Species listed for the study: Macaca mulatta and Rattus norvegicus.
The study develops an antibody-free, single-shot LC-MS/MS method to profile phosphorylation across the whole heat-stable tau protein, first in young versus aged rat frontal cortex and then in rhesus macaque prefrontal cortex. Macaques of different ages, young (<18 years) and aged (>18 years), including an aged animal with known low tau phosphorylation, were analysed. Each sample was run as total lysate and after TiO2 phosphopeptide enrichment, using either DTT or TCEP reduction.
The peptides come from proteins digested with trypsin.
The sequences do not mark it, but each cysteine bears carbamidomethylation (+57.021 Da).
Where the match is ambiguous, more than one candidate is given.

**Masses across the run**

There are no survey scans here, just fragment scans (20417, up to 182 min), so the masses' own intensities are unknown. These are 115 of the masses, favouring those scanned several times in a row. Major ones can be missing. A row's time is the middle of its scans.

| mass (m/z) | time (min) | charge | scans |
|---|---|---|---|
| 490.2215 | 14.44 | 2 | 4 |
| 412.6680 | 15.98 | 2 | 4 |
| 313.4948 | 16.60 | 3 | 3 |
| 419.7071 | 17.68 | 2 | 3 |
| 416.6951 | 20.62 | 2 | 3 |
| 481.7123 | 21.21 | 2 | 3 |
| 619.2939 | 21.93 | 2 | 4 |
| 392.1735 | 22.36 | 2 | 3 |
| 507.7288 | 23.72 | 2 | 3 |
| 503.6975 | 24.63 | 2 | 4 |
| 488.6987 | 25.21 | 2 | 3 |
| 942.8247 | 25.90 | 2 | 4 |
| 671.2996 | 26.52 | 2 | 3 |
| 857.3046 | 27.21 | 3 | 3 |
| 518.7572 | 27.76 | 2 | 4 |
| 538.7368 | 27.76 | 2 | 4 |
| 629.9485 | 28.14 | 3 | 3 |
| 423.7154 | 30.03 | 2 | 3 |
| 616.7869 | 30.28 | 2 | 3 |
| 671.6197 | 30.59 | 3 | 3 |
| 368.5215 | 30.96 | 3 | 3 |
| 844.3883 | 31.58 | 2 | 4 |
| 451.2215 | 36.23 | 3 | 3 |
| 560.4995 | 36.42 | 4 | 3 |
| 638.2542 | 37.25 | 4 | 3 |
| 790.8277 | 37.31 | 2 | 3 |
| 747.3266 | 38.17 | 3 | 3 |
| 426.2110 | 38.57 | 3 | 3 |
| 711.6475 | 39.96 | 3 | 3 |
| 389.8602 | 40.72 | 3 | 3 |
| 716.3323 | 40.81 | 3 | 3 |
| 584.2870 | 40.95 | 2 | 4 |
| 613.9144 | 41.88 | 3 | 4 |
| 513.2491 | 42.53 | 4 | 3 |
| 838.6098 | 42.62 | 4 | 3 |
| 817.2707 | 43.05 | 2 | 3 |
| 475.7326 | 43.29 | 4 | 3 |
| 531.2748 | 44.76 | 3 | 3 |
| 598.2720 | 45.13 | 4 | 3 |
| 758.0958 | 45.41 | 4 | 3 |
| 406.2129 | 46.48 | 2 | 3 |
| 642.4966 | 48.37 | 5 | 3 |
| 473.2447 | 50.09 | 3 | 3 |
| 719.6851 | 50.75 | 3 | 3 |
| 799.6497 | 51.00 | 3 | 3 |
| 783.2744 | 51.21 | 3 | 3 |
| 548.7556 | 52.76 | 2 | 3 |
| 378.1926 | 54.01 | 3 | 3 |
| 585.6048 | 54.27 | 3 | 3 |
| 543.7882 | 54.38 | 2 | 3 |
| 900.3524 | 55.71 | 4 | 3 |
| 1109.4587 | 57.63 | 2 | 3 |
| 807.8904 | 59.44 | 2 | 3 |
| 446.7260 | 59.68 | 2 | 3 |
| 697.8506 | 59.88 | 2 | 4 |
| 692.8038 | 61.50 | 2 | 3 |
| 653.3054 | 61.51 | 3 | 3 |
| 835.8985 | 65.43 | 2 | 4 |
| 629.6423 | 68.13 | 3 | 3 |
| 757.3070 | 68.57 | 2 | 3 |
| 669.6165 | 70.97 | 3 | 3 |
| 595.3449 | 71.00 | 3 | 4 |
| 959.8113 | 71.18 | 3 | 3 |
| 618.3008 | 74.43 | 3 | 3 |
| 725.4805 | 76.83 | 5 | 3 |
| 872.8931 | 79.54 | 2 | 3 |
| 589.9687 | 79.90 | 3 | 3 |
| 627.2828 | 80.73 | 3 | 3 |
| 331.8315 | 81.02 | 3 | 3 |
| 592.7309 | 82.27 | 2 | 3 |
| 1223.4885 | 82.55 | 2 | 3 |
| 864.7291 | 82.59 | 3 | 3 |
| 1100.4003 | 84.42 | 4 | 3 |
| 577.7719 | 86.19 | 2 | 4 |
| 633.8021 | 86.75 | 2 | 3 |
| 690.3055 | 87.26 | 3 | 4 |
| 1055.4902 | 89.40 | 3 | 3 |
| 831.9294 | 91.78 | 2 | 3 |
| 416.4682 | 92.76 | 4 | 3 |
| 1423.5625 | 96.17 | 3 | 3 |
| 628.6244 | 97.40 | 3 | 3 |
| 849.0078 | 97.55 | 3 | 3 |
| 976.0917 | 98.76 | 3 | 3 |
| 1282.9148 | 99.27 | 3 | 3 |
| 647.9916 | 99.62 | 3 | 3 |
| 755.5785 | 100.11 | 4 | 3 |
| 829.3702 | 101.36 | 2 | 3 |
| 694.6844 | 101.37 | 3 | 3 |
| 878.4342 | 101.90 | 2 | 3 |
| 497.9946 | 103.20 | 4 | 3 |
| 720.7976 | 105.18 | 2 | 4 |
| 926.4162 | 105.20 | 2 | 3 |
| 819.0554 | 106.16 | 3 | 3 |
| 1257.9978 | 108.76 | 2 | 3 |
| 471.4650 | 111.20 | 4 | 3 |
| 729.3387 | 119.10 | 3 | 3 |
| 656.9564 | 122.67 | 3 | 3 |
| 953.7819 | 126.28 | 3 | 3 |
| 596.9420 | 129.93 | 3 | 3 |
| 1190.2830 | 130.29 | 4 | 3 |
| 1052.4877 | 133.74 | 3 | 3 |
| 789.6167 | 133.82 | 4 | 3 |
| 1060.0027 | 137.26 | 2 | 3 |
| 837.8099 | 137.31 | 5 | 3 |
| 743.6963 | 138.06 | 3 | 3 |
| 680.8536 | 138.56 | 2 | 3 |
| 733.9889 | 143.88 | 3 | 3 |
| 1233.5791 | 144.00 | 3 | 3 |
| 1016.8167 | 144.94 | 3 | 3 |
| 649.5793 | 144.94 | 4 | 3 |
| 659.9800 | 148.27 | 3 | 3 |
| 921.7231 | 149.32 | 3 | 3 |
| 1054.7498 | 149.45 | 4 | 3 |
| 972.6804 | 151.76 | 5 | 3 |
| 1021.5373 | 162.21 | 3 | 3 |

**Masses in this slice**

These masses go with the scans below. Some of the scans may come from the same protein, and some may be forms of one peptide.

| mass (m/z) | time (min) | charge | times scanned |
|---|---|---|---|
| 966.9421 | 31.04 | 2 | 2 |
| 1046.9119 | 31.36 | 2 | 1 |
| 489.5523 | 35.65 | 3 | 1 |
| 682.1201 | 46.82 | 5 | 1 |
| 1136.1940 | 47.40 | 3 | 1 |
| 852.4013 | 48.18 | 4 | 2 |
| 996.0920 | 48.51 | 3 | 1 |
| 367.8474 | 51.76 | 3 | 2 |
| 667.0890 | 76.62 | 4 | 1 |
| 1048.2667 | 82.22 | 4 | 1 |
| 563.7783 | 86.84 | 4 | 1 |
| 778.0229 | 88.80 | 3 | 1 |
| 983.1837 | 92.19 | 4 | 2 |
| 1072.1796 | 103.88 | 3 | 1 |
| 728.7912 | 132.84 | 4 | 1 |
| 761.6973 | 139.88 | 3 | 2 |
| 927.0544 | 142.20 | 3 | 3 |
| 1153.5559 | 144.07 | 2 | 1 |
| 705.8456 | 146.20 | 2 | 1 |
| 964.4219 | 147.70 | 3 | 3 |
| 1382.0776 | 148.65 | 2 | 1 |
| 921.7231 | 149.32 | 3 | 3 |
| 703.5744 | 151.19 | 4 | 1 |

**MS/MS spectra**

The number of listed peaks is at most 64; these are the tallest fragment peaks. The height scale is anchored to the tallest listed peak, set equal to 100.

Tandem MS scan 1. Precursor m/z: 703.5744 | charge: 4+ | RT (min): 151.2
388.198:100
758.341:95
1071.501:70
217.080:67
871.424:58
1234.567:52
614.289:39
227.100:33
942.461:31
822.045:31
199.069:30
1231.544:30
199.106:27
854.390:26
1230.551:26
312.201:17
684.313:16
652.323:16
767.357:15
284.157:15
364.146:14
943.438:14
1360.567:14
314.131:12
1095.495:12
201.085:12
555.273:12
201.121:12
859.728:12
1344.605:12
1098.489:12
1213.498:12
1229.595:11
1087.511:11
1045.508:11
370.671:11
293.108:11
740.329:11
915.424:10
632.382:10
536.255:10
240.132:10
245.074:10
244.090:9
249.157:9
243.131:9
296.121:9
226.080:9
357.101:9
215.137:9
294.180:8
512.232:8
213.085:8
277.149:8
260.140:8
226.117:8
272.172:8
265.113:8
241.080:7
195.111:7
Peak labels: b2 (260.140) | b4 (388.198) | b5 2+ (243.131) | b6 (614.289) | b8 (758.341) | b9 (871.424) | b10 (942.461) | b11 (1071.501) | b11 2+ (536.255) | b12 (1234.567) | b24 3+ (859.728) | y2-H2O (217.080) | b8-H2O (740.329) | b8-H2O 2+ (370.671) | b9-NH3 (854.390) | b25-H2O 2+ (1344.605) | int. PE-CO (199.106) | int. AE (201.085) | int. TL (215.137) | int. NE-H2O (226.080) | int. GAP (226.117) | int. PE (227.100) | int. NE (244.090) | int. EY-CO (265.113) | int. EY (293.108) | int. PES-H2O (296.121) | int. PES (314.131) | int. AEY (364.146) | int. PESGLA (555.273)
Interpretation: KMGAPESGLAEYLFDKHTLGDSDNES, 90%
Protein: Ferritin (LOC699053, F7F2L7)

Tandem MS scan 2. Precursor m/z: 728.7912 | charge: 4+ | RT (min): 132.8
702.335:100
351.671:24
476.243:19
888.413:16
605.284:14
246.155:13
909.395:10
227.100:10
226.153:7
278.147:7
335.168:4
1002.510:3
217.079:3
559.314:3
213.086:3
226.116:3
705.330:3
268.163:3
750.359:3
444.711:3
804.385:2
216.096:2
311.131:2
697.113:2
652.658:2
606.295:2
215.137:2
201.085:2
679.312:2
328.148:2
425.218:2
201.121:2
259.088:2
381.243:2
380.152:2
Peak labels: no assignments
Interpretation: none found

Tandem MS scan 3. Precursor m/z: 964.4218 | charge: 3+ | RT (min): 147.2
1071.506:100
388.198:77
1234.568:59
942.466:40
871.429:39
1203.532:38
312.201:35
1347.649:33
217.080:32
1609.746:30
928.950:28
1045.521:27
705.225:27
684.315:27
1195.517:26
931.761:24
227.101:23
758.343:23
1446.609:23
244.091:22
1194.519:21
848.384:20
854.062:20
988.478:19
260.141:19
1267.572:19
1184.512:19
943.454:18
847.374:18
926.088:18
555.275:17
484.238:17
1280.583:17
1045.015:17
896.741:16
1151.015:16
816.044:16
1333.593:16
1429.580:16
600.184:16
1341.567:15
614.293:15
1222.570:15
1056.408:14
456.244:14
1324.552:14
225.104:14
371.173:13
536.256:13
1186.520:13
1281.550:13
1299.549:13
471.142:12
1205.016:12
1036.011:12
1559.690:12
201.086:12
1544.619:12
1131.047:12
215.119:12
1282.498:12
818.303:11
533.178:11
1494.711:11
Compared with scan 1, this peptide measures about 79.98 Da heavier. Recurring here: scan 1's b4, b6, b8, b9, b10, b11, b11 2+ and b12.
Peak labels: y11 (1282.498) | b2 (260.141) | b4 (388.198) | b6 (614.293) | b8 (758.343) | b9 (871.429) | b10 (942.466) | b11 (1071.506) | b11 2+ (536.256) | b12 (1234.568) | b13 (1347.649) | b14 (1494.711) | b15 (1609.746) | b18 2+ (988.478) | b19 2+ (1045.015) | b21 2+ (1131.047) | y2-H2O (217.080) | y5-H3PO4 (533.178) | y7-H3PO4 (705.225) | y8-H3PO4 (818.303) | y10-H3PO4 (1056.408) | y11-H3PO4 (1184.512) | y12-H3PO4 (1299.549) | y13-H3PO4 (1446.609) | y14-H3PO4 (1559.690) | y22-H3PO4 2+ (1203.532) | y24-H3PO4 2+ (1267.572) | b4-NH3 (371.173) | b17-H2O 2+ (928.950) | b19-H2O 2+ (1036.011) | prec-H3PO4 3+ (931.761) | int. AE (201.086) | int. PE (227.101) | int. NE (244.091) | int. PESGL (484.238) | int. PESGLA (555.275) | b19 2+ isotope (1045.521)
Interpretation: KMGAPESGLAEYLFDKHTLGDS[Phospho]DNES, 75%; KMGAPESGLAEYLFDKHTLGDSDNES[Phospho], 25%
Protein: Ferritin (LOC699053, F7F2L7)

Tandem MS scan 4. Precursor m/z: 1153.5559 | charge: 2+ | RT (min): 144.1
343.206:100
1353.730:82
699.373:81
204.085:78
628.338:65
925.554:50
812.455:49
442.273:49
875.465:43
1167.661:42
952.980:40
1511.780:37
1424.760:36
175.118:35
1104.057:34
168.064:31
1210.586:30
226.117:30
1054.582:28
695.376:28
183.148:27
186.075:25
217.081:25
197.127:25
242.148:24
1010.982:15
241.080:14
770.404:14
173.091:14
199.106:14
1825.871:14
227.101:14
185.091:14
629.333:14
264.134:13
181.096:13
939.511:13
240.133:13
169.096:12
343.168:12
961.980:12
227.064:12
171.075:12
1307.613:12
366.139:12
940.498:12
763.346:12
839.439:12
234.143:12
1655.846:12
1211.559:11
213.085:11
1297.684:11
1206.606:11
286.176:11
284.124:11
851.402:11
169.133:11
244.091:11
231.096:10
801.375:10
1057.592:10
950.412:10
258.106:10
Peak labels: y1 (175.118) | y3 (343.206) | y4 (442.273) | y6 (628.338) | y7 (699.373) | y8 (812.455) | y10 (1054.582) | y11 (1167.661) | y13 (1353.730) | y14 (1424.760) | y15 (1511.780) | y17 (1655.846) | y20 2+ (1010.982) | b2 (173.091) | b3 (286.176) | y20-H3PO4 2+ (961.980) | int. PA (169.096) | int. VP-CO (169.133) | int. PT-H2O (181.096) | int. VP (197.127) | int. PT (199.106) | int. LAG (242.148) | int. AGE (258.106)
Interpretation: TALPTS[Phospho]GSSAGELELLAGEVPAR, 60%; TALPT[Phospho]SGSSAGELELLAGEVPAR, 35%
Protein: Epsin 1 (EPN1, A0A1D5RGX9)

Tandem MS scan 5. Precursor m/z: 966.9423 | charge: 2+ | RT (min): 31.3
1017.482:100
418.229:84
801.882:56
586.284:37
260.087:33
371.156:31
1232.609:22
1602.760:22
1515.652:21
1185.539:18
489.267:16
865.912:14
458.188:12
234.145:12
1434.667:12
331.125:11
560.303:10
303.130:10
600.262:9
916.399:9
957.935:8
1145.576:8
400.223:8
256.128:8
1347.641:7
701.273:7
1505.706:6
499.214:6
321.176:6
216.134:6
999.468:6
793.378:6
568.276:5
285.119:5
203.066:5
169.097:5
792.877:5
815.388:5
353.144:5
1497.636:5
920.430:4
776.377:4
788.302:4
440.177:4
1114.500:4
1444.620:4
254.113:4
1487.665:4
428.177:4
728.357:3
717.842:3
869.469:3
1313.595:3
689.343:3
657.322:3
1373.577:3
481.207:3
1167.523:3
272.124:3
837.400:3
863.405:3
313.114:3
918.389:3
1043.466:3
Peak labels: y2 (234.145) | y3 (321.176) | y4 (418.229) | y5 (489.267) | y6 (560.303) | y7 (689.343) | y8 (776.377) | y9 (863.405) | y10 (920.430) | y11 (1017.482) | y12 (1145.576) | y13 (1232.609) | y14 (1347.641) | y15 (1434.667) | y15 2+ (717.842) | y16 (1505.706) | y17 (1602.760) | y17 2+ (801.882) | y18 2+ (837.400) | y19 2+ (865.912) | b2 (203.066) | b3 (260.087) | b4 (331.125) | b5 (428.177) | b6 (499.214) | b8 (701.273) | b9 (788.302) | b10 (916.399) | b15 (1373.577) | b16 (1444.620) | b17 (1515.652) | y2-H2O (216.134) | y4-H2O (400.223) | y11-H2O (999.468) | y17-H2O 2+ (792.877) | b4-H2O (313.114) | b6-H2O (481.207) | b17-H2O (1497.636) | a4 (303.130) | a17 (1487.665) | prec-H2O 2+ (957.935) | int. AP (169.097) | int. EAA-H2O (254.113) | int. PAS (256.128) | int. EAA (272.124) | int. PASD (371.156) | int. PASDS (458.188) | int. PASDSK (586.284) | y17-H2O 2+ isotope (793.378)
Interpretation: SDGAPASDSKPGSSEAAPSSK, 99%
Protein: Brain abundant membrane attached signal protein 1 (BASP1, H9ERL9)

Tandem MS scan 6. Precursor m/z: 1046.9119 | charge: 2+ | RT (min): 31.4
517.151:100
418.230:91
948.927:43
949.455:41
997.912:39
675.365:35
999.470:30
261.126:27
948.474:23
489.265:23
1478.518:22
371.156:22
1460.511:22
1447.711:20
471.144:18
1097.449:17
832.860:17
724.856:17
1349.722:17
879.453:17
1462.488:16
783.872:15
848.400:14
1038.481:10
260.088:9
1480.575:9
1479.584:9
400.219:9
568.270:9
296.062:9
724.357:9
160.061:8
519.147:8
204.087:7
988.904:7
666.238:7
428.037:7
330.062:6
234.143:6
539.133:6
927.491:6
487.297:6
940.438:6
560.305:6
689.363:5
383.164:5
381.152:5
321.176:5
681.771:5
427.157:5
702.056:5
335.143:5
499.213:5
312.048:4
Peak labels: y2 (234.143) | y3 (321.176) | y4 (418.230) | y5 (489.265) | y6 (560.305) | y11 (1097.449) | b3 (260.088) | b6 (499.213) | y4-H2O (400.219) | y11-H3PO4 (999.470) | y17-H3PO4 2+ (832.860) | prec-H3PO4 2+ (997.912) | int. PASD (371.156)
Interpretation: SDGAPASDS[Phospho]KPGSS[Phospho]EAAPSSK, 30%; SDGAPASDS[Phospho]KPGS[Phospho]SEAAPSSK, 25%; SDGAPAS[Phospho]DSKPGSS[Phospho]EAAPSSK, 15%; SDGAPAS[Phospho]DSKPGS[Phospho]SEAAPSSK, 15%
Protein: Brain abundant membrane attached signal protein 1 (BASP1, H9ERL9)

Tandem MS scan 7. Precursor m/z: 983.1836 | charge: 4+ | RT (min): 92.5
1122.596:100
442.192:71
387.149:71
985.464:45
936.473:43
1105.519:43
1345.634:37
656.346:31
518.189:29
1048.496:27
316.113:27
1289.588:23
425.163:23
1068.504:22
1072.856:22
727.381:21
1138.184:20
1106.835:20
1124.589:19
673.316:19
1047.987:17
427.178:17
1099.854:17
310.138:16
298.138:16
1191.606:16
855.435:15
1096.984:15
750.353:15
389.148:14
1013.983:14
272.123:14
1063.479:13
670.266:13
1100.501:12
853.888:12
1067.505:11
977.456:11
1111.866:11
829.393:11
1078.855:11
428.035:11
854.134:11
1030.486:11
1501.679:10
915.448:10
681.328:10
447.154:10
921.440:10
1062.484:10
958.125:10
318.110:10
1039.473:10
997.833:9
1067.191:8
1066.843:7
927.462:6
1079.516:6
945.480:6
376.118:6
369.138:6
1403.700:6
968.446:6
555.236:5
Peak labels: y6 (656.346) | y7 (727.381) | y8 (855.435) | y11 (1122.596) | y12 (1289.588) | y14 (1501.679) | y15 2+ (829.393) | y19 2+ (985.464) | y31 3+ (1138.184) | b3 (272.123) | b4 (387.149) | b5 (518.189) | y12-H3PO4 (1191.606) | y14-H3PO4 (1403.700) | y19-H3PO4 2+ (936.473) | b4-H2O (369.138) | int. PEA (298.138) | int. AED (316.113) | int. EDM (376.118) | int. PEAE (427.178) | int. AEDM (447.154) | int. PEAEQ (555.236) | int. PEAEQD (670.266)
Interpretation: AAEDMPEAEQDLERPPT[Phospho]PTGGRPDS[Phospho]PGLQAPAGQQR, 90%
Protein: Amyloid beta A4 protein-binding family A member 1 (APBA1, H9FTT1)

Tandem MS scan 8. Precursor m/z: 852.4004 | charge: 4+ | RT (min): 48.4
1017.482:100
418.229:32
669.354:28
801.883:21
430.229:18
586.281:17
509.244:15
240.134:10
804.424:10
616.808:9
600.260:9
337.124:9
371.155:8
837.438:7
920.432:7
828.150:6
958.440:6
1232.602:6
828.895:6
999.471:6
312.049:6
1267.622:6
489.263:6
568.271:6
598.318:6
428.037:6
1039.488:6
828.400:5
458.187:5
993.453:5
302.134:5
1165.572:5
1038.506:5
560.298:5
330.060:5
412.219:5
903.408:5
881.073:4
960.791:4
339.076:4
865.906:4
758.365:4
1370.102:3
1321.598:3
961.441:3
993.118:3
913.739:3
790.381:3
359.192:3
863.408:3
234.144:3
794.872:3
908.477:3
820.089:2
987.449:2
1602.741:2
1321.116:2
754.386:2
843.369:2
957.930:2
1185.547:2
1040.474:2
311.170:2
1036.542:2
Compared with scan 5, the neutral mass is about 1473.70 Da heavier. Recurring here: that scan's y6, y9, y10, y11, y13, y17, y17 2+ and y19 2+.
Peak labels: y2 (234.144) | y4 (418.229) | y5 (489.263) | y6 (560.298) | y9 (863.408) | y10 (920.432) | y11 (1017.482) | y11 2+ (509.244) | y13 (1232.602) | y13 2+ (616.808) | y17 (1602.741) | y17 2+ (801.883) | y19 2+ (865.906) | y31 3+ (993.118) | b3 (359.192) | b4 (430.229) | b6 (598.318) | b7 (669.354) | b9 (837.438) | b10 (908.477) | b11 (1036.542) | b12 (1165.572) | y8-H2O (758.365) | y10-NH3 (903.408) | y11-H2O (999.471) | y18-H2O 2+ (828.400) | y18-NH3 2+ (828.895) | y21-H3PO4 2+ (957.930) | b4-H2O (412.219) | int. APA (240.134) | int. TEA (302.134) | int. APAA (311.170) | int. PASD (371.155) | int. PASDS (458.187) | int. PASDSK (586.281) | y31 3+ isotope (993.453)
Interpretation: KTEAPAAPAAQETKS[Phospho]DGAPASDSKPGSSEAAPSSK, 90%; KTEAPAAPAAQET[Phospho]KSDGAPASDSKPGSSEAAPSSK, 10%
Protein: Brain abundant membrane attached signal protein 1 (BASP1, H9ERL9)

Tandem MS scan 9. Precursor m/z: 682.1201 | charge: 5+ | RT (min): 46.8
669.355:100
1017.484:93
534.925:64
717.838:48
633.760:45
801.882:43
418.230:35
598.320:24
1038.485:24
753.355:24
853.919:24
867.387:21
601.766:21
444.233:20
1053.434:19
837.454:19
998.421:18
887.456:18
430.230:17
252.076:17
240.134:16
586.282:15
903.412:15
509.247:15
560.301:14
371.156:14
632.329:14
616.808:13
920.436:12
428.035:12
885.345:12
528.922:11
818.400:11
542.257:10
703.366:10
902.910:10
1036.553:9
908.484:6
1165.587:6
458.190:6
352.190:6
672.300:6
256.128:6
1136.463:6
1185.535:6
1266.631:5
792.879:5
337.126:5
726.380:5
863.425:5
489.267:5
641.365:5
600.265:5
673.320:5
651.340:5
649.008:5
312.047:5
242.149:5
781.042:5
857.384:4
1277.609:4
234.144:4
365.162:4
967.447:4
Same neutral mass as scan 8, at another charge, but 2 min earlier. Recurring here: scan 8's y4, y5, y6, y10, y11, y11 2+, y13 2+ and y17 2+.
Peak labels: y2 (234.144) | y4 (418.230) | y5 (489.267) | y6 (560.301) | y10 (920.436) | y11 (1017.484) | y11 2+ (509.247) | y13 2+ (616.808) | y15 2+ (717.838) | y16 2+ (753.355) | y17 2+ (801.882) | y17 3+ (534.925) | y26 3+ (857.384) | b4 (430.230) | b6 (598.320) | b7 (669.355) | b9 (837.454) | b10 (908.484) | b11 (1036.553) | b12 (1165.587) | b13 (1266.631) | b17 2+ (867.387) | b18 2+ (902.910) | y10-NH3 (903.412) | y17-H2O 2+ (792.879) | y21-NH3 2+ (998.421) | b7-H2O (651.340) | b17-H3PO4 2+ (818.400) | b18-H3PO4 2+ (853.919) | a7 (641.365) | int. APA (240.134) | int. PAS (256.128) | int. PASD (371.156) | int. PASDS (458.190) | int. PASDSK (586.282)
Interpretation: KTEAPAAPAAQETKS[Phospho]DGAPASDSKPGSSEAAPSSK, 95%; KTEAPAAPAAQET[Phospho]KSDGAPASDSKPGSSEAAPSSK, 5%
Protein: Brain abundant membrane attached signal protein 1 (BASP1, H9ERL9)

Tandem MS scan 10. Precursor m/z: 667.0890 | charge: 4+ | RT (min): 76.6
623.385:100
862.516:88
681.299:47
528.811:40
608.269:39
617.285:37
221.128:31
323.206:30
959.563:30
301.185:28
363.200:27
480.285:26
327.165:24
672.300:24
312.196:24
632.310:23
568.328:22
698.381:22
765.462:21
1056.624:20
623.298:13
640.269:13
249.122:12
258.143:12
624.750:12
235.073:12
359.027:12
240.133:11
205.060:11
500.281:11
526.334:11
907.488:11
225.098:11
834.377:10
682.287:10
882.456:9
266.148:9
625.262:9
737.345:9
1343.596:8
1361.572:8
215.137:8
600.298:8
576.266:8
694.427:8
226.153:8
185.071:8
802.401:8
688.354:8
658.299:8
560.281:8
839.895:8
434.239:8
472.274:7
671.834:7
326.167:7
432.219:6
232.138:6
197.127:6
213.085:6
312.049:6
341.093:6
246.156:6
Peak labels: y3 (301.185) | y5 (526.334) | y6 (623.385) | y6 2+ (312.196) | y7 (694.427) | y8 (765.462) | y9 (862.516) | y10 (959.563) | y10 2+ (480.285) | y11 (1056.624) | y11 2+ (528.811) | b2 (249.122) | b12-NH3 2+ (625.262) | a2 (221.128) | int. TL-H2O (197.127) | int. TL (215.137) | int. PK (226.153) | int. PAA (240.133) | int. KE (258.143) | int. PPA (266.148) | int. PPK (323.206) | int. PPPA (363.200) | int. PPPAA (434.239) | int. KETL (472.274)
Interpretation: FTPPAESGS[Phospho]PSKETLPPPAAPPKPGK, 55%; FTPPAES[Phospho]GSPSKETLPPPAAPPKPGK, 15%; FTPPAESGSPS[Phospho]KETLPPPAAPPKPGK, 10%; FTPPAESGSPSKET[Phospho]LPPPAAPPKPGK, 5%
Protein: Ras association (RalGDS/AF-6) and pleckstrin homology domains 1 (RAPH1, A0A1D5RG51)

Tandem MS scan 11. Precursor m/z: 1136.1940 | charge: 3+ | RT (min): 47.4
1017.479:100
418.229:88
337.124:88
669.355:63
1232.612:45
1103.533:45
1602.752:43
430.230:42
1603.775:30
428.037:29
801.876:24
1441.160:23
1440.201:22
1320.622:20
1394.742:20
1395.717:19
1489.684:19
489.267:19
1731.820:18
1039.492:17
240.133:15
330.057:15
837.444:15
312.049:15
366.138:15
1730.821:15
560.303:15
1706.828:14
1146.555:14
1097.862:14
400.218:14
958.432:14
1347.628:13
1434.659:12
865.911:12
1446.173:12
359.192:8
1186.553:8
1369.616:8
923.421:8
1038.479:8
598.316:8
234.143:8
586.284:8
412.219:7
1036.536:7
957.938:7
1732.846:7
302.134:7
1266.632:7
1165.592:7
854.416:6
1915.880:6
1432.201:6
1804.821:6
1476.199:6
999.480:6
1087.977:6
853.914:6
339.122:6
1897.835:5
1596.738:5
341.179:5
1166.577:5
The same neutral mass as scan 9, at another charge. The peaks in common include that scan's b12, b13, y2, y4, y5, y6, y11 and y17 2+.
Peak labels: y2 (234.143) | y4 (418.229) | y5 (489.267) | y6 (560.303) | y11 (1017.479) | y13 (1232.612) | y14 (1347.628) | y15 (1434.659) | y17 (1602.752) | y17 2+ (801.876) | y19 (1730.821) | y19 2+ (865.911) | y20 2+ (923.421) | y28 2+ (1369.616) | b3 (359.192) | b4 (430.230) | b6 (598.316) | b7 (669.355) | b9 (837.444) | b11 (1036.536) | b12 (1165.592) | b13 (1266.632) | b14 (1394.742) | b18 (1804.821) | b22 2+ (1087.977) | y4-H2O (400.218) | y11-H2O (999.480) | y21-H3PO4 2+ (957.938) | y28-H3PO4 2+ (1320.622) | y31-H3PO4 2+ (1440.201) | b3-H2O (341.179) | b4-H2O (412.219) | b18-H3PO4 (1706.828) | b18-H3PO4 2+ (853.914) | b24-H3PO4 2+ (1146.555) | b24-H2O 2+ (1186.553) | b31-H3PO4 2+ (1446.173) | prec-H3PO4 3+ (1103.533) | int. APA (240.133) | int. TEA (302.134) | int. PASDSK (586.284) | b18-H3PO4 2+ isotope (854.416) | y21-H3PO4 2+ isotope (958.432) | y19 isotope (1731.820)
Interpretation: KTEAPAAPAAQETKS[Phospho]DGAPASDSKPGSSEAAPSSK, 95%
Protein: Brain abundant membrane attached signal protein 1 (BASP1, H9ERL9)

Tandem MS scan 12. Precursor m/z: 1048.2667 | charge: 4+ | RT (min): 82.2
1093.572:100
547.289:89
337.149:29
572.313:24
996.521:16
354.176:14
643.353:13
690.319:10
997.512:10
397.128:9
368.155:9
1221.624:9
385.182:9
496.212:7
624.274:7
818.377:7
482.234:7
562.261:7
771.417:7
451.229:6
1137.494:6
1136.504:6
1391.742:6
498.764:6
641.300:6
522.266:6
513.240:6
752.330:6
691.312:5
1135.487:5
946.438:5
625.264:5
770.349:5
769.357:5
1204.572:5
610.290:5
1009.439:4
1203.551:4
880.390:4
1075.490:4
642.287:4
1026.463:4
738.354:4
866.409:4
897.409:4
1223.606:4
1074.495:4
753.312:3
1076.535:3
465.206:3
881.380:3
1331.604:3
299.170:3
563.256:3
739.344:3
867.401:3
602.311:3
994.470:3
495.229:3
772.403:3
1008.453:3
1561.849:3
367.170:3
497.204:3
Peak labels: y5 (572.313) | y6 (643.353) | y7 (771.417) | y9 (996.521) | y9 2+ (498.764) | y10 (1093.572) | y10 2+ (547.289) | y11 (1221.624) | y13 (1391.742) | y15 (1561.849) | b3 (354.176) | b4 (451.229) | y10-NH3 (1076.535) | y11-H2O 2+ (602.311) | b3-NH3 (337.149) | b5-NH3 (562.261) | b6-NH3 (690.319) | b7-NH3 (818.377) | b8-NH3 (946.438) | b9-NH3 (1074.495) | int. QGL (299.170) | int. QQQ (385.182) | int. QPQQ (482.234) | int. QQQQ (513.240) | int. PPQQA (522.266) | int. PQQQQ (610.290) | int. PQQQQQ (738.354) | b9-NH3 isotope (1075.490)
Interpretation: QPQPQQQQQQQQQQQQQQQQQGLGLQPPQQAPTQAR with an M+1 precursor, 90%
Protein: Bassoon presynaptic cytomatrix protein (BSN, F7G7A7)

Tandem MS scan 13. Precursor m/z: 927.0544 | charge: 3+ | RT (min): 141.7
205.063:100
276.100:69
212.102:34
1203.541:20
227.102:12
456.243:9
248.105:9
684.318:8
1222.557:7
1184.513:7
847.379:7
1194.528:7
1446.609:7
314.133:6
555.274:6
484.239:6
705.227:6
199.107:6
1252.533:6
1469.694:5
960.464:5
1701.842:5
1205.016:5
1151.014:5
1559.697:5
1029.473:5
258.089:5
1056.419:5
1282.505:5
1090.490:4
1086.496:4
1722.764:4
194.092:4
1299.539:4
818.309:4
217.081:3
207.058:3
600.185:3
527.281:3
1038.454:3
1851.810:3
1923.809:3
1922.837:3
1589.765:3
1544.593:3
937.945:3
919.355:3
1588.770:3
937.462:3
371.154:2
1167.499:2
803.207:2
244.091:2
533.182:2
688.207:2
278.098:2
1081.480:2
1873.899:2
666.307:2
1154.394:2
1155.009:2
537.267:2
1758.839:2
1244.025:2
Peak labels: y7 (803.207) | y10 (1154.394) | y11 (1282.505) | y13 (1544.593) | y22 2+ (1252.533) | b2 (205.063) | b3 (276.100) | y2-H3PO4 (217.081) | y5-H3PO4 (533.182) | y7-H3PO4 (705.227) | y8-H3PO4 (818.309) | y9-H3PO4 (919.355) | y10-H3PO4 (1056.419) | y11-H3PO4 (1184.513) | y12-H3PO4 (1299.539) | y13-H3PO4 (1446.609) | y14-H3PO4 (1559.697) | y15-H3PO4 (1722.764) | y16-H3PO4 (1851.810) | y17-H3PO4 (1922.837) | y20-H3PO4 2+ (1090.490) | y21-H3PO4 2+ (1155.009) | y22-H3PO4 2+ (1203.541) | y22-NH3 2+ (1244.025) | b3-CH4SO (212.102) | b3-H2O (258.089) | b22-NH3 2+ (1167.499) | a3 (248.105) | int. PE-CO (199.107) | int. PE (227.102) | int. NE (244.091) | int. PES (314.133) | int. PESG (371.154) | int. PESGL (484.239) | int. PESGLA (555.274)
Interpretation: M[Oxidation]GAPESGLAEYLFDKHTLGDSDNES[Phospho], 80%; M[Oxidation]GAPESGLAEYLFDKHTLGDS[Phospho]DNES, 20%
Protein: Ferritin (LOC699053, F7F2L7)

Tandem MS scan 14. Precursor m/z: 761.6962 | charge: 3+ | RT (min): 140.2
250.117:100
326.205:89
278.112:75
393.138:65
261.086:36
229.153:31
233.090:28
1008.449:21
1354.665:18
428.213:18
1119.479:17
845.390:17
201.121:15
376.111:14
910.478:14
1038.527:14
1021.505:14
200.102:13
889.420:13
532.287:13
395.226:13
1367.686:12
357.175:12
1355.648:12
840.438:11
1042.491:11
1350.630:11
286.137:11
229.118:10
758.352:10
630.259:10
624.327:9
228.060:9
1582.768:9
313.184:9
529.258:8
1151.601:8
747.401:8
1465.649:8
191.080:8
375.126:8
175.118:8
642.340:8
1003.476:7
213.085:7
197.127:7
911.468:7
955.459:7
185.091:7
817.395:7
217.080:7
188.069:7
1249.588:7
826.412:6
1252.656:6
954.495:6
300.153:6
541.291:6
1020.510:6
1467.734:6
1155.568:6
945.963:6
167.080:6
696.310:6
Peak labels: y2 (229.153) | y3 (326.205) | y5 (630.259) | y6 (758.352) | y7 (845.390) | y8 (1008.449) | y10 (1249.588) | y11 (1350.630) | y12 (1465.649) | y16 2+ (889.420) | y17 2+ (945.963) | y18 2+ (1003.476) | b2 (278.112) | b3 (393.138) | y4-H3PO4 (395.226) | y5-H3PO4 (532.287) | y7-H3PO4 (747.401) | y8-H3PO4 (910.478) | y9-H3PO4 (1038.527) | y9-NH3 (1119.479) | y10-H3PO4 (1151.601) | y11-H3PO4 (1252.656) | y12-H3PO4 (1367.686) | y16-H3PO4 2+ (840.438) | y18-H3PO4 2+ (954.495) | b2-NH3 (261.086) | b3-H2O (375.126) | b3-NH3 (376.111) | a2 (250.117) | int. GAA (200.102) | int. DI-CO (201.121) | int. DT (217.080) | int. DI (229.118) | int. DIG (286.137) | int. ALD (300.153) | int. IGAA (313.184) | int. DIGA (357.175)
Interpretation: NYDIGAALDTIQYSKHS[Phospho]PPL, 99%
Protein: Sequestosome-1 (EGK_17232, G7MUJ2)

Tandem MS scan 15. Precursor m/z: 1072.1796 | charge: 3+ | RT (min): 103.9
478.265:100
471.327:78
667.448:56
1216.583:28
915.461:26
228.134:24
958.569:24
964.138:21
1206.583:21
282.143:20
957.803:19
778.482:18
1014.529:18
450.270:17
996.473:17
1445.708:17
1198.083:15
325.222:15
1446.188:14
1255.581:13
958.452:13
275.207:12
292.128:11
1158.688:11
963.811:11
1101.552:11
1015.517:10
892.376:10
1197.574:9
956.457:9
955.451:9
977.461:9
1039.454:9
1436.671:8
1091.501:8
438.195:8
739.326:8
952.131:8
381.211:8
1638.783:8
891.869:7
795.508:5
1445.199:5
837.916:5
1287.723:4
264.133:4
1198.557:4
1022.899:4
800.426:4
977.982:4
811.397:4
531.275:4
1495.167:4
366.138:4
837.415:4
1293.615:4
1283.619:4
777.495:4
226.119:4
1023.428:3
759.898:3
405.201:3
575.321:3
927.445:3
Peak labels: y2 (275.207) | y4 (471.327) | y6 (667.448) | y7 (795.508) | y8 (958.569) | y10 (1158.688) | y11 (1287.723) | y28 3+ (996.473) | b2 (228.134) | y7-NH3 (778.482) | y15-H3PO4 2+ (837.415) | y23-H3PO4 2+ (1206.583) | y27-H2O 2+ (1436.671) | y28-H3PO4 2+ (1445.199) | int. PGA (226.119) | int. PPS-H2O (264.133) | int. PPS (282.143) | int. PVK (325.222) | int. PSPV (381.211) | int. PPGAD (438.195) | int. PPSPV (478.265) | int. PPSPVP (575.321) | y15-H3PO4 2+ isotope (837.916)
Interpretation: VQPPSPVPPGADVSDSS[Phospho]DDESIYQPVPVKK, 45%; VQPPSPVPPGADVSDS[Phospho]SDDESIYQPVPVKK, 40%; VQPPSPVPPGADVS[Phospho]DSSDDESIYQPVPVKK, 5%
Protein: Ankyrin-3 (EGK_19834, G7N2F0)

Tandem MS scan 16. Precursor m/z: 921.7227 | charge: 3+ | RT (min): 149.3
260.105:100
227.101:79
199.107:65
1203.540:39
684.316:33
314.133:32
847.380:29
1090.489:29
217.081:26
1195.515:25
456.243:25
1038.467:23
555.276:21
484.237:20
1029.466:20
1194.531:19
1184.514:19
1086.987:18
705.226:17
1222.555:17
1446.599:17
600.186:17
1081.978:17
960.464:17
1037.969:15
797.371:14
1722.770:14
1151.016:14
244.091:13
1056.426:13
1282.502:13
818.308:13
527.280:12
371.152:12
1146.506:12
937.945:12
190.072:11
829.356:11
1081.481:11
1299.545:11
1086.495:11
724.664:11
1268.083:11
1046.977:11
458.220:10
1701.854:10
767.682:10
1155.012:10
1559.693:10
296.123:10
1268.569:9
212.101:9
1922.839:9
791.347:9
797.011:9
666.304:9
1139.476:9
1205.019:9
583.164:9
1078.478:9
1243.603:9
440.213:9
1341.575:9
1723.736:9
Peak labels: y11 (1282.502) | y14 2+ (829.356) | y20 2+ (1139.476) | b3 (260.105) | y2-H2O (217.081) | y7-H3PO4 (705.226) | y8-H3PO4 (818.308) | y10-H3PO4 (1056.426) | y11-H3PO4 (1184.514) | y12-H3PO4 (1299.545) | y13-H3PO4 (1446.599) | y14-H3PO4 (1559.693) | y15-H3PO4 (1722.770) | y17-H3PO4 (1922.839) | y19-H3PO4 2+ (1046.977) | y20-H3PO4 2+ (1090.489) | y21-H3PO4 2+ (1155.012) | y22-H3PO4 2+ (1203.540) | int. PES-H2O (296.123) | int. PES (314.133) | int. PESGL (484.237) | int. PESGLA (555.276)
Interpretation: MGAPESGLAEYLFDKHTLGDS[Phospho]DNES, 65%; MGAPESGLAEYLFDKHTLGDSDNES[Phospho], 30%
Protein: Ferritin (LOC699053, F7F2L7)

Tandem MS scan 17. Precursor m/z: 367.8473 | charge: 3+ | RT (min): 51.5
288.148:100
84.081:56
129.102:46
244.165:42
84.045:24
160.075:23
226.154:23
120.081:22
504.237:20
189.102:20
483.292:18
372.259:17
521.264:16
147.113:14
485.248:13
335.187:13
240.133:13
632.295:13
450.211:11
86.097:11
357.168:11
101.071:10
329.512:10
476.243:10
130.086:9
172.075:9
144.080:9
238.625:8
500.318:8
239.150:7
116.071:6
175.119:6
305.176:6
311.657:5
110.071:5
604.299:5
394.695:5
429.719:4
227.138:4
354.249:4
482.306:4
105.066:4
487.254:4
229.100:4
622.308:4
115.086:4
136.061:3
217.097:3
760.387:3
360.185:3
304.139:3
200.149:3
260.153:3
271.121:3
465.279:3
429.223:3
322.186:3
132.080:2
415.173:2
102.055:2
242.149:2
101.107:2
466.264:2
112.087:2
Peak labels: y1 (147.113) | y2 (244.165) | y3 (372.259) | y4 (500.318) | b2 (288.148) | y1-H2O (129.102) | y1-NH3 (130.086) | y2-H2O (226.154) | y2-NH3 (227.138) | y3-H2O (354.249) | y4-H2O (482.306) | y4-NH3 (483.292) | y4-NH3 2+ (242.149) | b2-NH3 (271.121) | b3-H3PO4 (357.168) | b4-H3PO4 (504.237) | b5-H3PO4 (632.295) | b6-H3PO4 (760.387) | b7-H3PO4 2+ (429.223) | a2 (260.153) | prec-H3PO4 3+ (335.187) | Q-NH3 immonium (84.045) | K-NH3 immonium (84.081) | Q immonium (101.071) | K immonium (101.107) | R-NH3 immonium (112.087) | F immonium (120.081)
Interpretation: RMS[Phospho]FQKPK, 99%
Protein: Oxidation resistance protein 1 (EGK_19198, A0A8J8Y6V7)

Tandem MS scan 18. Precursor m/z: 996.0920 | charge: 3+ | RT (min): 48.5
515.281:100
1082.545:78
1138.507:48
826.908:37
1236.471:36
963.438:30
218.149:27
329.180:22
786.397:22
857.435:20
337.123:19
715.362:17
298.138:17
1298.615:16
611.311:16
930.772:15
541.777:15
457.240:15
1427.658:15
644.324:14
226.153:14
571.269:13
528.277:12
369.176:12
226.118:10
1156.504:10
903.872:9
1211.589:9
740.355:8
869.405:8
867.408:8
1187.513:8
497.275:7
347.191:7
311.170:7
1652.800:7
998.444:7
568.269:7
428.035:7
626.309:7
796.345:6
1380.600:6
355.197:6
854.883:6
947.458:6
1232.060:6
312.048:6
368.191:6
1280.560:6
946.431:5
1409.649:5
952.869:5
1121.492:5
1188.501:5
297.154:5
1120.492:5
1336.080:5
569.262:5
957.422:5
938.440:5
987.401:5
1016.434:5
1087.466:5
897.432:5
Peak labels: y2 (218.149) | y3 (347.191) | y5 (515.281) | y6 (644.324) | y7 (715.362) | y8 (786.397) | y9 (857.435) | y11 (1082.545) | y11 2+ (541.777) | y12 (1211.589) | y13 (1298.615) | y14 (1427.658) | y16 (1652.800) | y16 2+ (826.908) | b3 (329.180) | b5 (457.240) | b6 (528.277) | b17 2+ (952.869) | y5-H2O (497.275) | y6-H2O (626.309) | y14-H2O (1409.649) | y25-H3PO4 2+ (1280.560) | y27-H3PO4 2+ (1380.600) | b3-H2O (311.170) | b4-H2O (368.191) | b4-NH3 (369.176) | b7-H3PO4 (611.311) | b8-H3PO4 (740.355) | b9-H3PO4 (869.405) | b10-H3PO4 (998.444) | b12-H3PO4 (1236.471) | b17-H3PO4 2+ (903.872) | b19-H3PO4 2+ (1016.434) | b21-H3PO4 2+ (1087.466) | b23-H3PO4 2+ (1187.513) | b26-H3PO4 2+ (1336.080) | prec-H3PO4 3+ (963.438) | int. PQ (226.118) | int. PK (226.153) | int. PQA (297.154) | int. AEP (298.138) | int. PKE (355.197) | int. PQAAAE (568.269) | int. PKESE (571.269)
Interpretation: KAEGAAT[Phospho]EEEGT[Phospho]PKESEPQAAAEPAEAK, 99%
Protein: Brain abundant membrane attached signal protein 1 (BASP1, H9ERL9)

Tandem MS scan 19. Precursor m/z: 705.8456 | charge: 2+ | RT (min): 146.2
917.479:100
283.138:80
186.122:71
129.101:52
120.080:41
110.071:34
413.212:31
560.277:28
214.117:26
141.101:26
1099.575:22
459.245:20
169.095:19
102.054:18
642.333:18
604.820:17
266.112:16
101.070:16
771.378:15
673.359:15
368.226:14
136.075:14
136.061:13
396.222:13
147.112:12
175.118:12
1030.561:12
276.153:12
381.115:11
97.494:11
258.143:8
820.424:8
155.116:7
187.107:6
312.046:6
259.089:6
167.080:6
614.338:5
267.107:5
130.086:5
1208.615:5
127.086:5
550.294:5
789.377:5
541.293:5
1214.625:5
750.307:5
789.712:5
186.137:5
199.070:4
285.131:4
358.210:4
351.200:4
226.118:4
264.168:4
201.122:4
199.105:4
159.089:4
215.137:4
Peak labels: y1 (147.112) | y2 (276.153) | y3 (413.212) | y4 (560.277) | y5 (673.359) | y6 (820.424) | y7 (917.479) | y7 2+ (459.245) | y8 (1030.561) | b2 (214.117) | b3 (381.115) | y1-H2O (129.101) | y1-NH3 (130.086) | y2-H2O (258.143) | y9-H3PO4 (1099.575) | y9-H3PO4 2+ (550.294) | b3-H3PO4 (283.138) | b4-H3PO4 (396.222) | a2 (186.122) | int. HE (267.107) | int. FH (285.131) | int. LPF (358.210) | int. PFIFH (642.333) | int. PFIFHE (771.378) | E immonium (102.054) | H immonium (110.071) | F immonium (120.080)
Interpretation: NVS[Phospho]LPFIFHEK, 99%
Protein: Cationic amino acid transporter 2 (SLC7A2, H9F6F3)

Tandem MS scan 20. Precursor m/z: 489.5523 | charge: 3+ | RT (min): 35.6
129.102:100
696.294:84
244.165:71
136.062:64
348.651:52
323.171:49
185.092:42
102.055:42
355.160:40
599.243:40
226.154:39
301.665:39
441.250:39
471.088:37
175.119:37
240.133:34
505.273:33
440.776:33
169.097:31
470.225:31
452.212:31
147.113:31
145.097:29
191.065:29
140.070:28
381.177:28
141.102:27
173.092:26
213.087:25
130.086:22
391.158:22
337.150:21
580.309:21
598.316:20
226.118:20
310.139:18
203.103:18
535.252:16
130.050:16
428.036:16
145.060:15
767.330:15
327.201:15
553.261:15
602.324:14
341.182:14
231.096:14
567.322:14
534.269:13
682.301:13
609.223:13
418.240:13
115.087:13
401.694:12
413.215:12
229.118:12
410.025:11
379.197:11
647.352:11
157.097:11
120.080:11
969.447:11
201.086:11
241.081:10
Peak labels: y1 (147.113) | y2 (244.165) | y5 (599.243) | y6 (696.294) | y6 2+ (348.651) | y7 (767.330) | b2 (231.096) | b5 (470.225) | y1-H2O (129.102) | y1-NH3 (130.086) | y2-H2O (226.154) | y3-H3PO4 (327.201) | y6-H3PO4 (598.316) | b2-H2O (213.087) | b3-H2O (310.139) | b4-H2O (381.177) | b5-H2O (452.212) | b6-H2O (553.261) | b7-H2O (682.301) | a1 (102.055) | a2 (203.103) | int. PAA (240.133) | int. TPAA (341.182)
Interpretation: ETPAATEAPSST[Phospho]PK, 85%; ETPAATEAPSS[Phospho]TPK, 5%
Protein: Brain abundant membrane attached signal protein 1 (BASP1, H9ERL9)

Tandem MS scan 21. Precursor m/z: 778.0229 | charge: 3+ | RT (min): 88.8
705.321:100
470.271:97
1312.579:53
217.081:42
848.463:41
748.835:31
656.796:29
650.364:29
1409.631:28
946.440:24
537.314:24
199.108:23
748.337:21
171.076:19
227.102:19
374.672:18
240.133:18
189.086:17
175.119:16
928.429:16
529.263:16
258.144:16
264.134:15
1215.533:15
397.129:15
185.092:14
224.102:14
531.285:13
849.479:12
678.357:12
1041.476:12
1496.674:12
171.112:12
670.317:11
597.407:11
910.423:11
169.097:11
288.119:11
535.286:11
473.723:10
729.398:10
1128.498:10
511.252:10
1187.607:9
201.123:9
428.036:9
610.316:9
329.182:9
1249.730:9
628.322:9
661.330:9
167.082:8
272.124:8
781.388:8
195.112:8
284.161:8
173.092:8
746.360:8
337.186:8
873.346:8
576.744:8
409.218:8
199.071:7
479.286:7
Peak labels: y1 (175.119) | y4 (470.271) | y6 (748.337) | y6 2+ (374.672) | y8 (946.440) | y8 2+ (473.723) | b3 (258.144) | b4 (329.182) | b6 (529.263) | y6-H3PO4 (650.364) | y8-H3PO4 (848.463) | y8-H2O (928.429) | b3-H2O (240.133) | b6-H2O (511.252) | b7-H2O (610.316) | b14-H3PO4 (1187.607) | int. AEA (272.124) | int. PPAA (337.186) | int. PPPAAT (535.286)
Interpretation: GSLAEAVGS[Phospho]PPPAATPTPT[Phospho]PPTR, 50%; GSLAEAVGSPPPAAT[Phospho]PTPT[Phospho]PPTR, 40%
Protein: Epsin 1 (EPN1, A0A1D5RGX9)

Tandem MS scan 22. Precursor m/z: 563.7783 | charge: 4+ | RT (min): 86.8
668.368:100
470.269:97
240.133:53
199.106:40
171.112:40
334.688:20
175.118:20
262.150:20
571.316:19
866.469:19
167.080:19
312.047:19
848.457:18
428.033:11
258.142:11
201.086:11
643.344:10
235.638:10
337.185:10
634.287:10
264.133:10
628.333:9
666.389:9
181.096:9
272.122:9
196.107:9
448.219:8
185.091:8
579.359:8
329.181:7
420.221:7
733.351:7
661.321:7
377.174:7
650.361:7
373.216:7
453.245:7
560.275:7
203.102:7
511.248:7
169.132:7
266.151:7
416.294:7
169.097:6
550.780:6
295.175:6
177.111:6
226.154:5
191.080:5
Peak labels: y1 (175.118) | y3 (373.216) | y4 (470.269) | y4 2+ (235.638) | y5 (571.316) | y6 (668.368) | y6 2+ (334.688) | y8 (866.469) | b3 (258.142) | b4 (329.181) | b7 (628.333) | y4-NH3 (453.245) | y6-H2O (650.361) | y8-H2O (848.457) | y13-H3PO4 2+ (643.344) | b3-H2O (240.133) | b6-H2O (511.248) | int. SP-H2O (167.080) | int. PA (169.097) | int. AV (171.112) | int. PT-H2O (181.096) | int. SP (185.091) | int. PT (199.106) | int. AE (201.086) | int. AEA (272.122) | int. PPAA (337.185)
Interpretation: GSLAEAVGSPPPAAT[Phospho]PTPTPPTR, 55%; GSLAEAVGS[Phospho]PPPAATPTPTPPTR, 35%
Protein: Epsin 1 (EPN1, A0A1D5RGX9)

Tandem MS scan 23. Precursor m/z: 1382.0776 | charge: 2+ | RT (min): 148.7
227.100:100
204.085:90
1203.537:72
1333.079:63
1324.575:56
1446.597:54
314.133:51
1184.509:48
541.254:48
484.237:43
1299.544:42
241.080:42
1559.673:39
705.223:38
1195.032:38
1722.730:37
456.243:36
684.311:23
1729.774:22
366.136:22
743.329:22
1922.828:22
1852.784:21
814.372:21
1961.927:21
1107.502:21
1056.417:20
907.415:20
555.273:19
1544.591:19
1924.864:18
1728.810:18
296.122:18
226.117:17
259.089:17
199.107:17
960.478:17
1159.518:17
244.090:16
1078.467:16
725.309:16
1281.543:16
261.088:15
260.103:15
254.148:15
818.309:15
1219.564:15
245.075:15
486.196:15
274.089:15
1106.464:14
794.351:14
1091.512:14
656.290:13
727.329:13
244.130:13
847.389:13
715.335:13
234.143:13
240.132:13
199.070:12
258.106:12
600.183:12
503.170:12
Peak labels: y13 (1544.591) | b3 (260.103) | b5 (486.196) | b8 (743.329) | b9 (814.372) | b11 (1106.464) | b12 (1219.564) | y7-H3PO4 (705.223) | y8-H3PO4 (818.309) | y10-H3PO4 (1056.417) | y11-H3PO4 (1184.509) | y12-H3PO4 (1299.544) | y13-H3PO4 (1446.597) | y14-H3PO4 (1559.673) | y15-H3PO4 (1722.730) | y17-H3PO4 (1922.828) | y22-H3PO4 2+ (1203.537) | b8-H2O (725.309) | b16-H2O (1728.810) | b16-NH3 (1729.774) | a8 (715.335) | prec-H3PO4 2+ (1333.079) | int. GAP (226.117) | int. PES-H2O (296.122) | int. PES (314.133) | int. PESGL (484.237) | int. PESGLA (555.273)
Interpretation: MGAPESGLAEYLFDKHTLGDS[Phospho]DNES, 90%; MGAPESGLAEYLFDKHTLGDSDNES[Phospho], 5%
Protein: Ferritin (LOC699053, F7F2L7)

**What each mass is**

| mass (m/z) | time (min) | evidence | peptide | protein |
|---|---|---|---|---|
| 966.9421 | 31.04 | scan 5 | SDGAPASDSKPGSSEAAPSSK | BASP1 |
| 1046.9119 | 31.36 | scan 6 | SDGAPASDS[Phospho]KPGSS[Phospho]EAAPSSK (site uncertain) | BASP1 |
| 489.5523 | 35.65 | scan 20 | ETPAATEAPSST[Phospho]PK (site uncertain) | BASP1 |
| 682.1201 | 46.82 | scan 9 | KTEAPAAPAAQETKS[Phospho]DGAPASDSKPGSSEAAPSSK (site uncertain) | BASP1 |
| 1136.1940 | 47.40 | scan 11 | KTEAPAAPAAQETKS[Phospho]DGAPASDSKPGSSEAAPSSK | BASP1 |
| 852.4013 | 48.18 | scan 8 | KTEAPAAPAAQETKS[Phospho]DGAPASDSKPGSSEAAPSSK (site uncertain) | BASP1 |
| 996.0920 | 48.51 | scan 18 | KAEGAAT[Phospho]EEEGT[Phospho]PKESEPQAAAEPAEAK | BASP1 |
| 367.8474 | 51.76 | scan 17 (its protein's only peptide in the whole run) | RMS[Phospho]FQKPK | Oxidation resistance protein 1 (A0A8J8Y6V7) (rests on one peptide) |
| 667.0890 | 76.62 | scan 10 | FTPPAESGS[Phospho]PSKETLPPPAAPPKPGK (site uncertain) | RAPH1 |
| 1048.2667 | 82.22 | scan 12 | QPQPQQQQQQQQQQQQQQQQQGLGLQPPQQAPTQAR with an M+1 precursor | BSN |
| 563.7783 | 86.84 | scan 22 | GSLAEAVGSPPPAAT[Phospho]PTPTPPTR (site uncertain) | EPN1 |
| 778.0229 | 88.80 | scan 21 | GSLAEAVGS[Phospho]PPPAATPTPT[Phospho]PPTR (site uncertain) | EPN1 |
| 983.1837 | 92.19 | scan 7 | AAEDMPEAEQDLERPPT[Phospho]PTGGRPDS[Phospho]PGLQAPAGQQR | APBA1 |
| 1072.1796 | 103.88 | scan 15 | VQPPSPVPPGADVSDSS[Phospho]DDESIYQPVPVKK (site uncertain) | Ankyrin-3 (G7N2F0) |
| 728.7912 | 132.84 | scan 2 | unknown | - |
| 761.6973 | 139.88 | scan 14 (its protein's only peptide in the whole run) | NYDIGAALDTIQYSKHS[Phospho]PPL | Sequestosome-1 (G7MUJ2) (rests on one peptide) |
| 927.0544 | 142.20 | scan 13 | M[Oxidation]GAPESGLAEYLFDKHTLGDSDNES[Phospho] (site uncertain) | Ferritin (F7F2L7) |
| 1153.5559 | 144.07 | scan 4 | TALPTS[Phospho]GSSAGELELLAGEVPAR (site uncertain) | EPN1 |
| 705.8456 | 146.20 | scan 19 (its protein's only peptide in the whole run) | NVS[Phospho]LPFIFHEK | SLC7A2 (rests on one peptide) |
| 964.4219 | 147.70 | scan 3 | KMGAPESGLAEYLFDKHTLGDS[Phospho]DNES (site uncertain) | Ferritin (F7F2L7) |
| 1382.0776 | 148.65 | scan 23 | MGAPESGLAEYLFDKHTLGDS[Phospho]DNES (site uncertain) | Ferritin (F7F2L7) |
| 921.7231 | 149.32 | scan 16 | MGAPESGLAEYLFDKHTLGDS[Phospho]DNES (site uncertain) | Ferritin (F7F2L7) |
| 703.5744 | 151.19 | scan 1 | KMGAPESGLAEYLFDKHTLGDSDNES | Ferritin (F7F2L7) |

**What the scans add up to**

- Scans 1, 3, 13, 16 and 23: 2 peptides of Ferritin (LOC699053, F7F2L7). These scans cover residues 158-183 of its 183 residues.
- Scans 4, 21 and 22: 2 peptides of Epsin 1 (EPN1, A0A1D5RGX9). These scans cover residues 498-520 and 532-554 of its 662 residues.
- Scans 5, 6, 8, 9, 11, 18 and 20: 4 peptides of Brain abundant membrane attached signal protein 1 (BASP1, H9ERL9). These scans cover residues 25-52 and 150-198 of its 227 residues.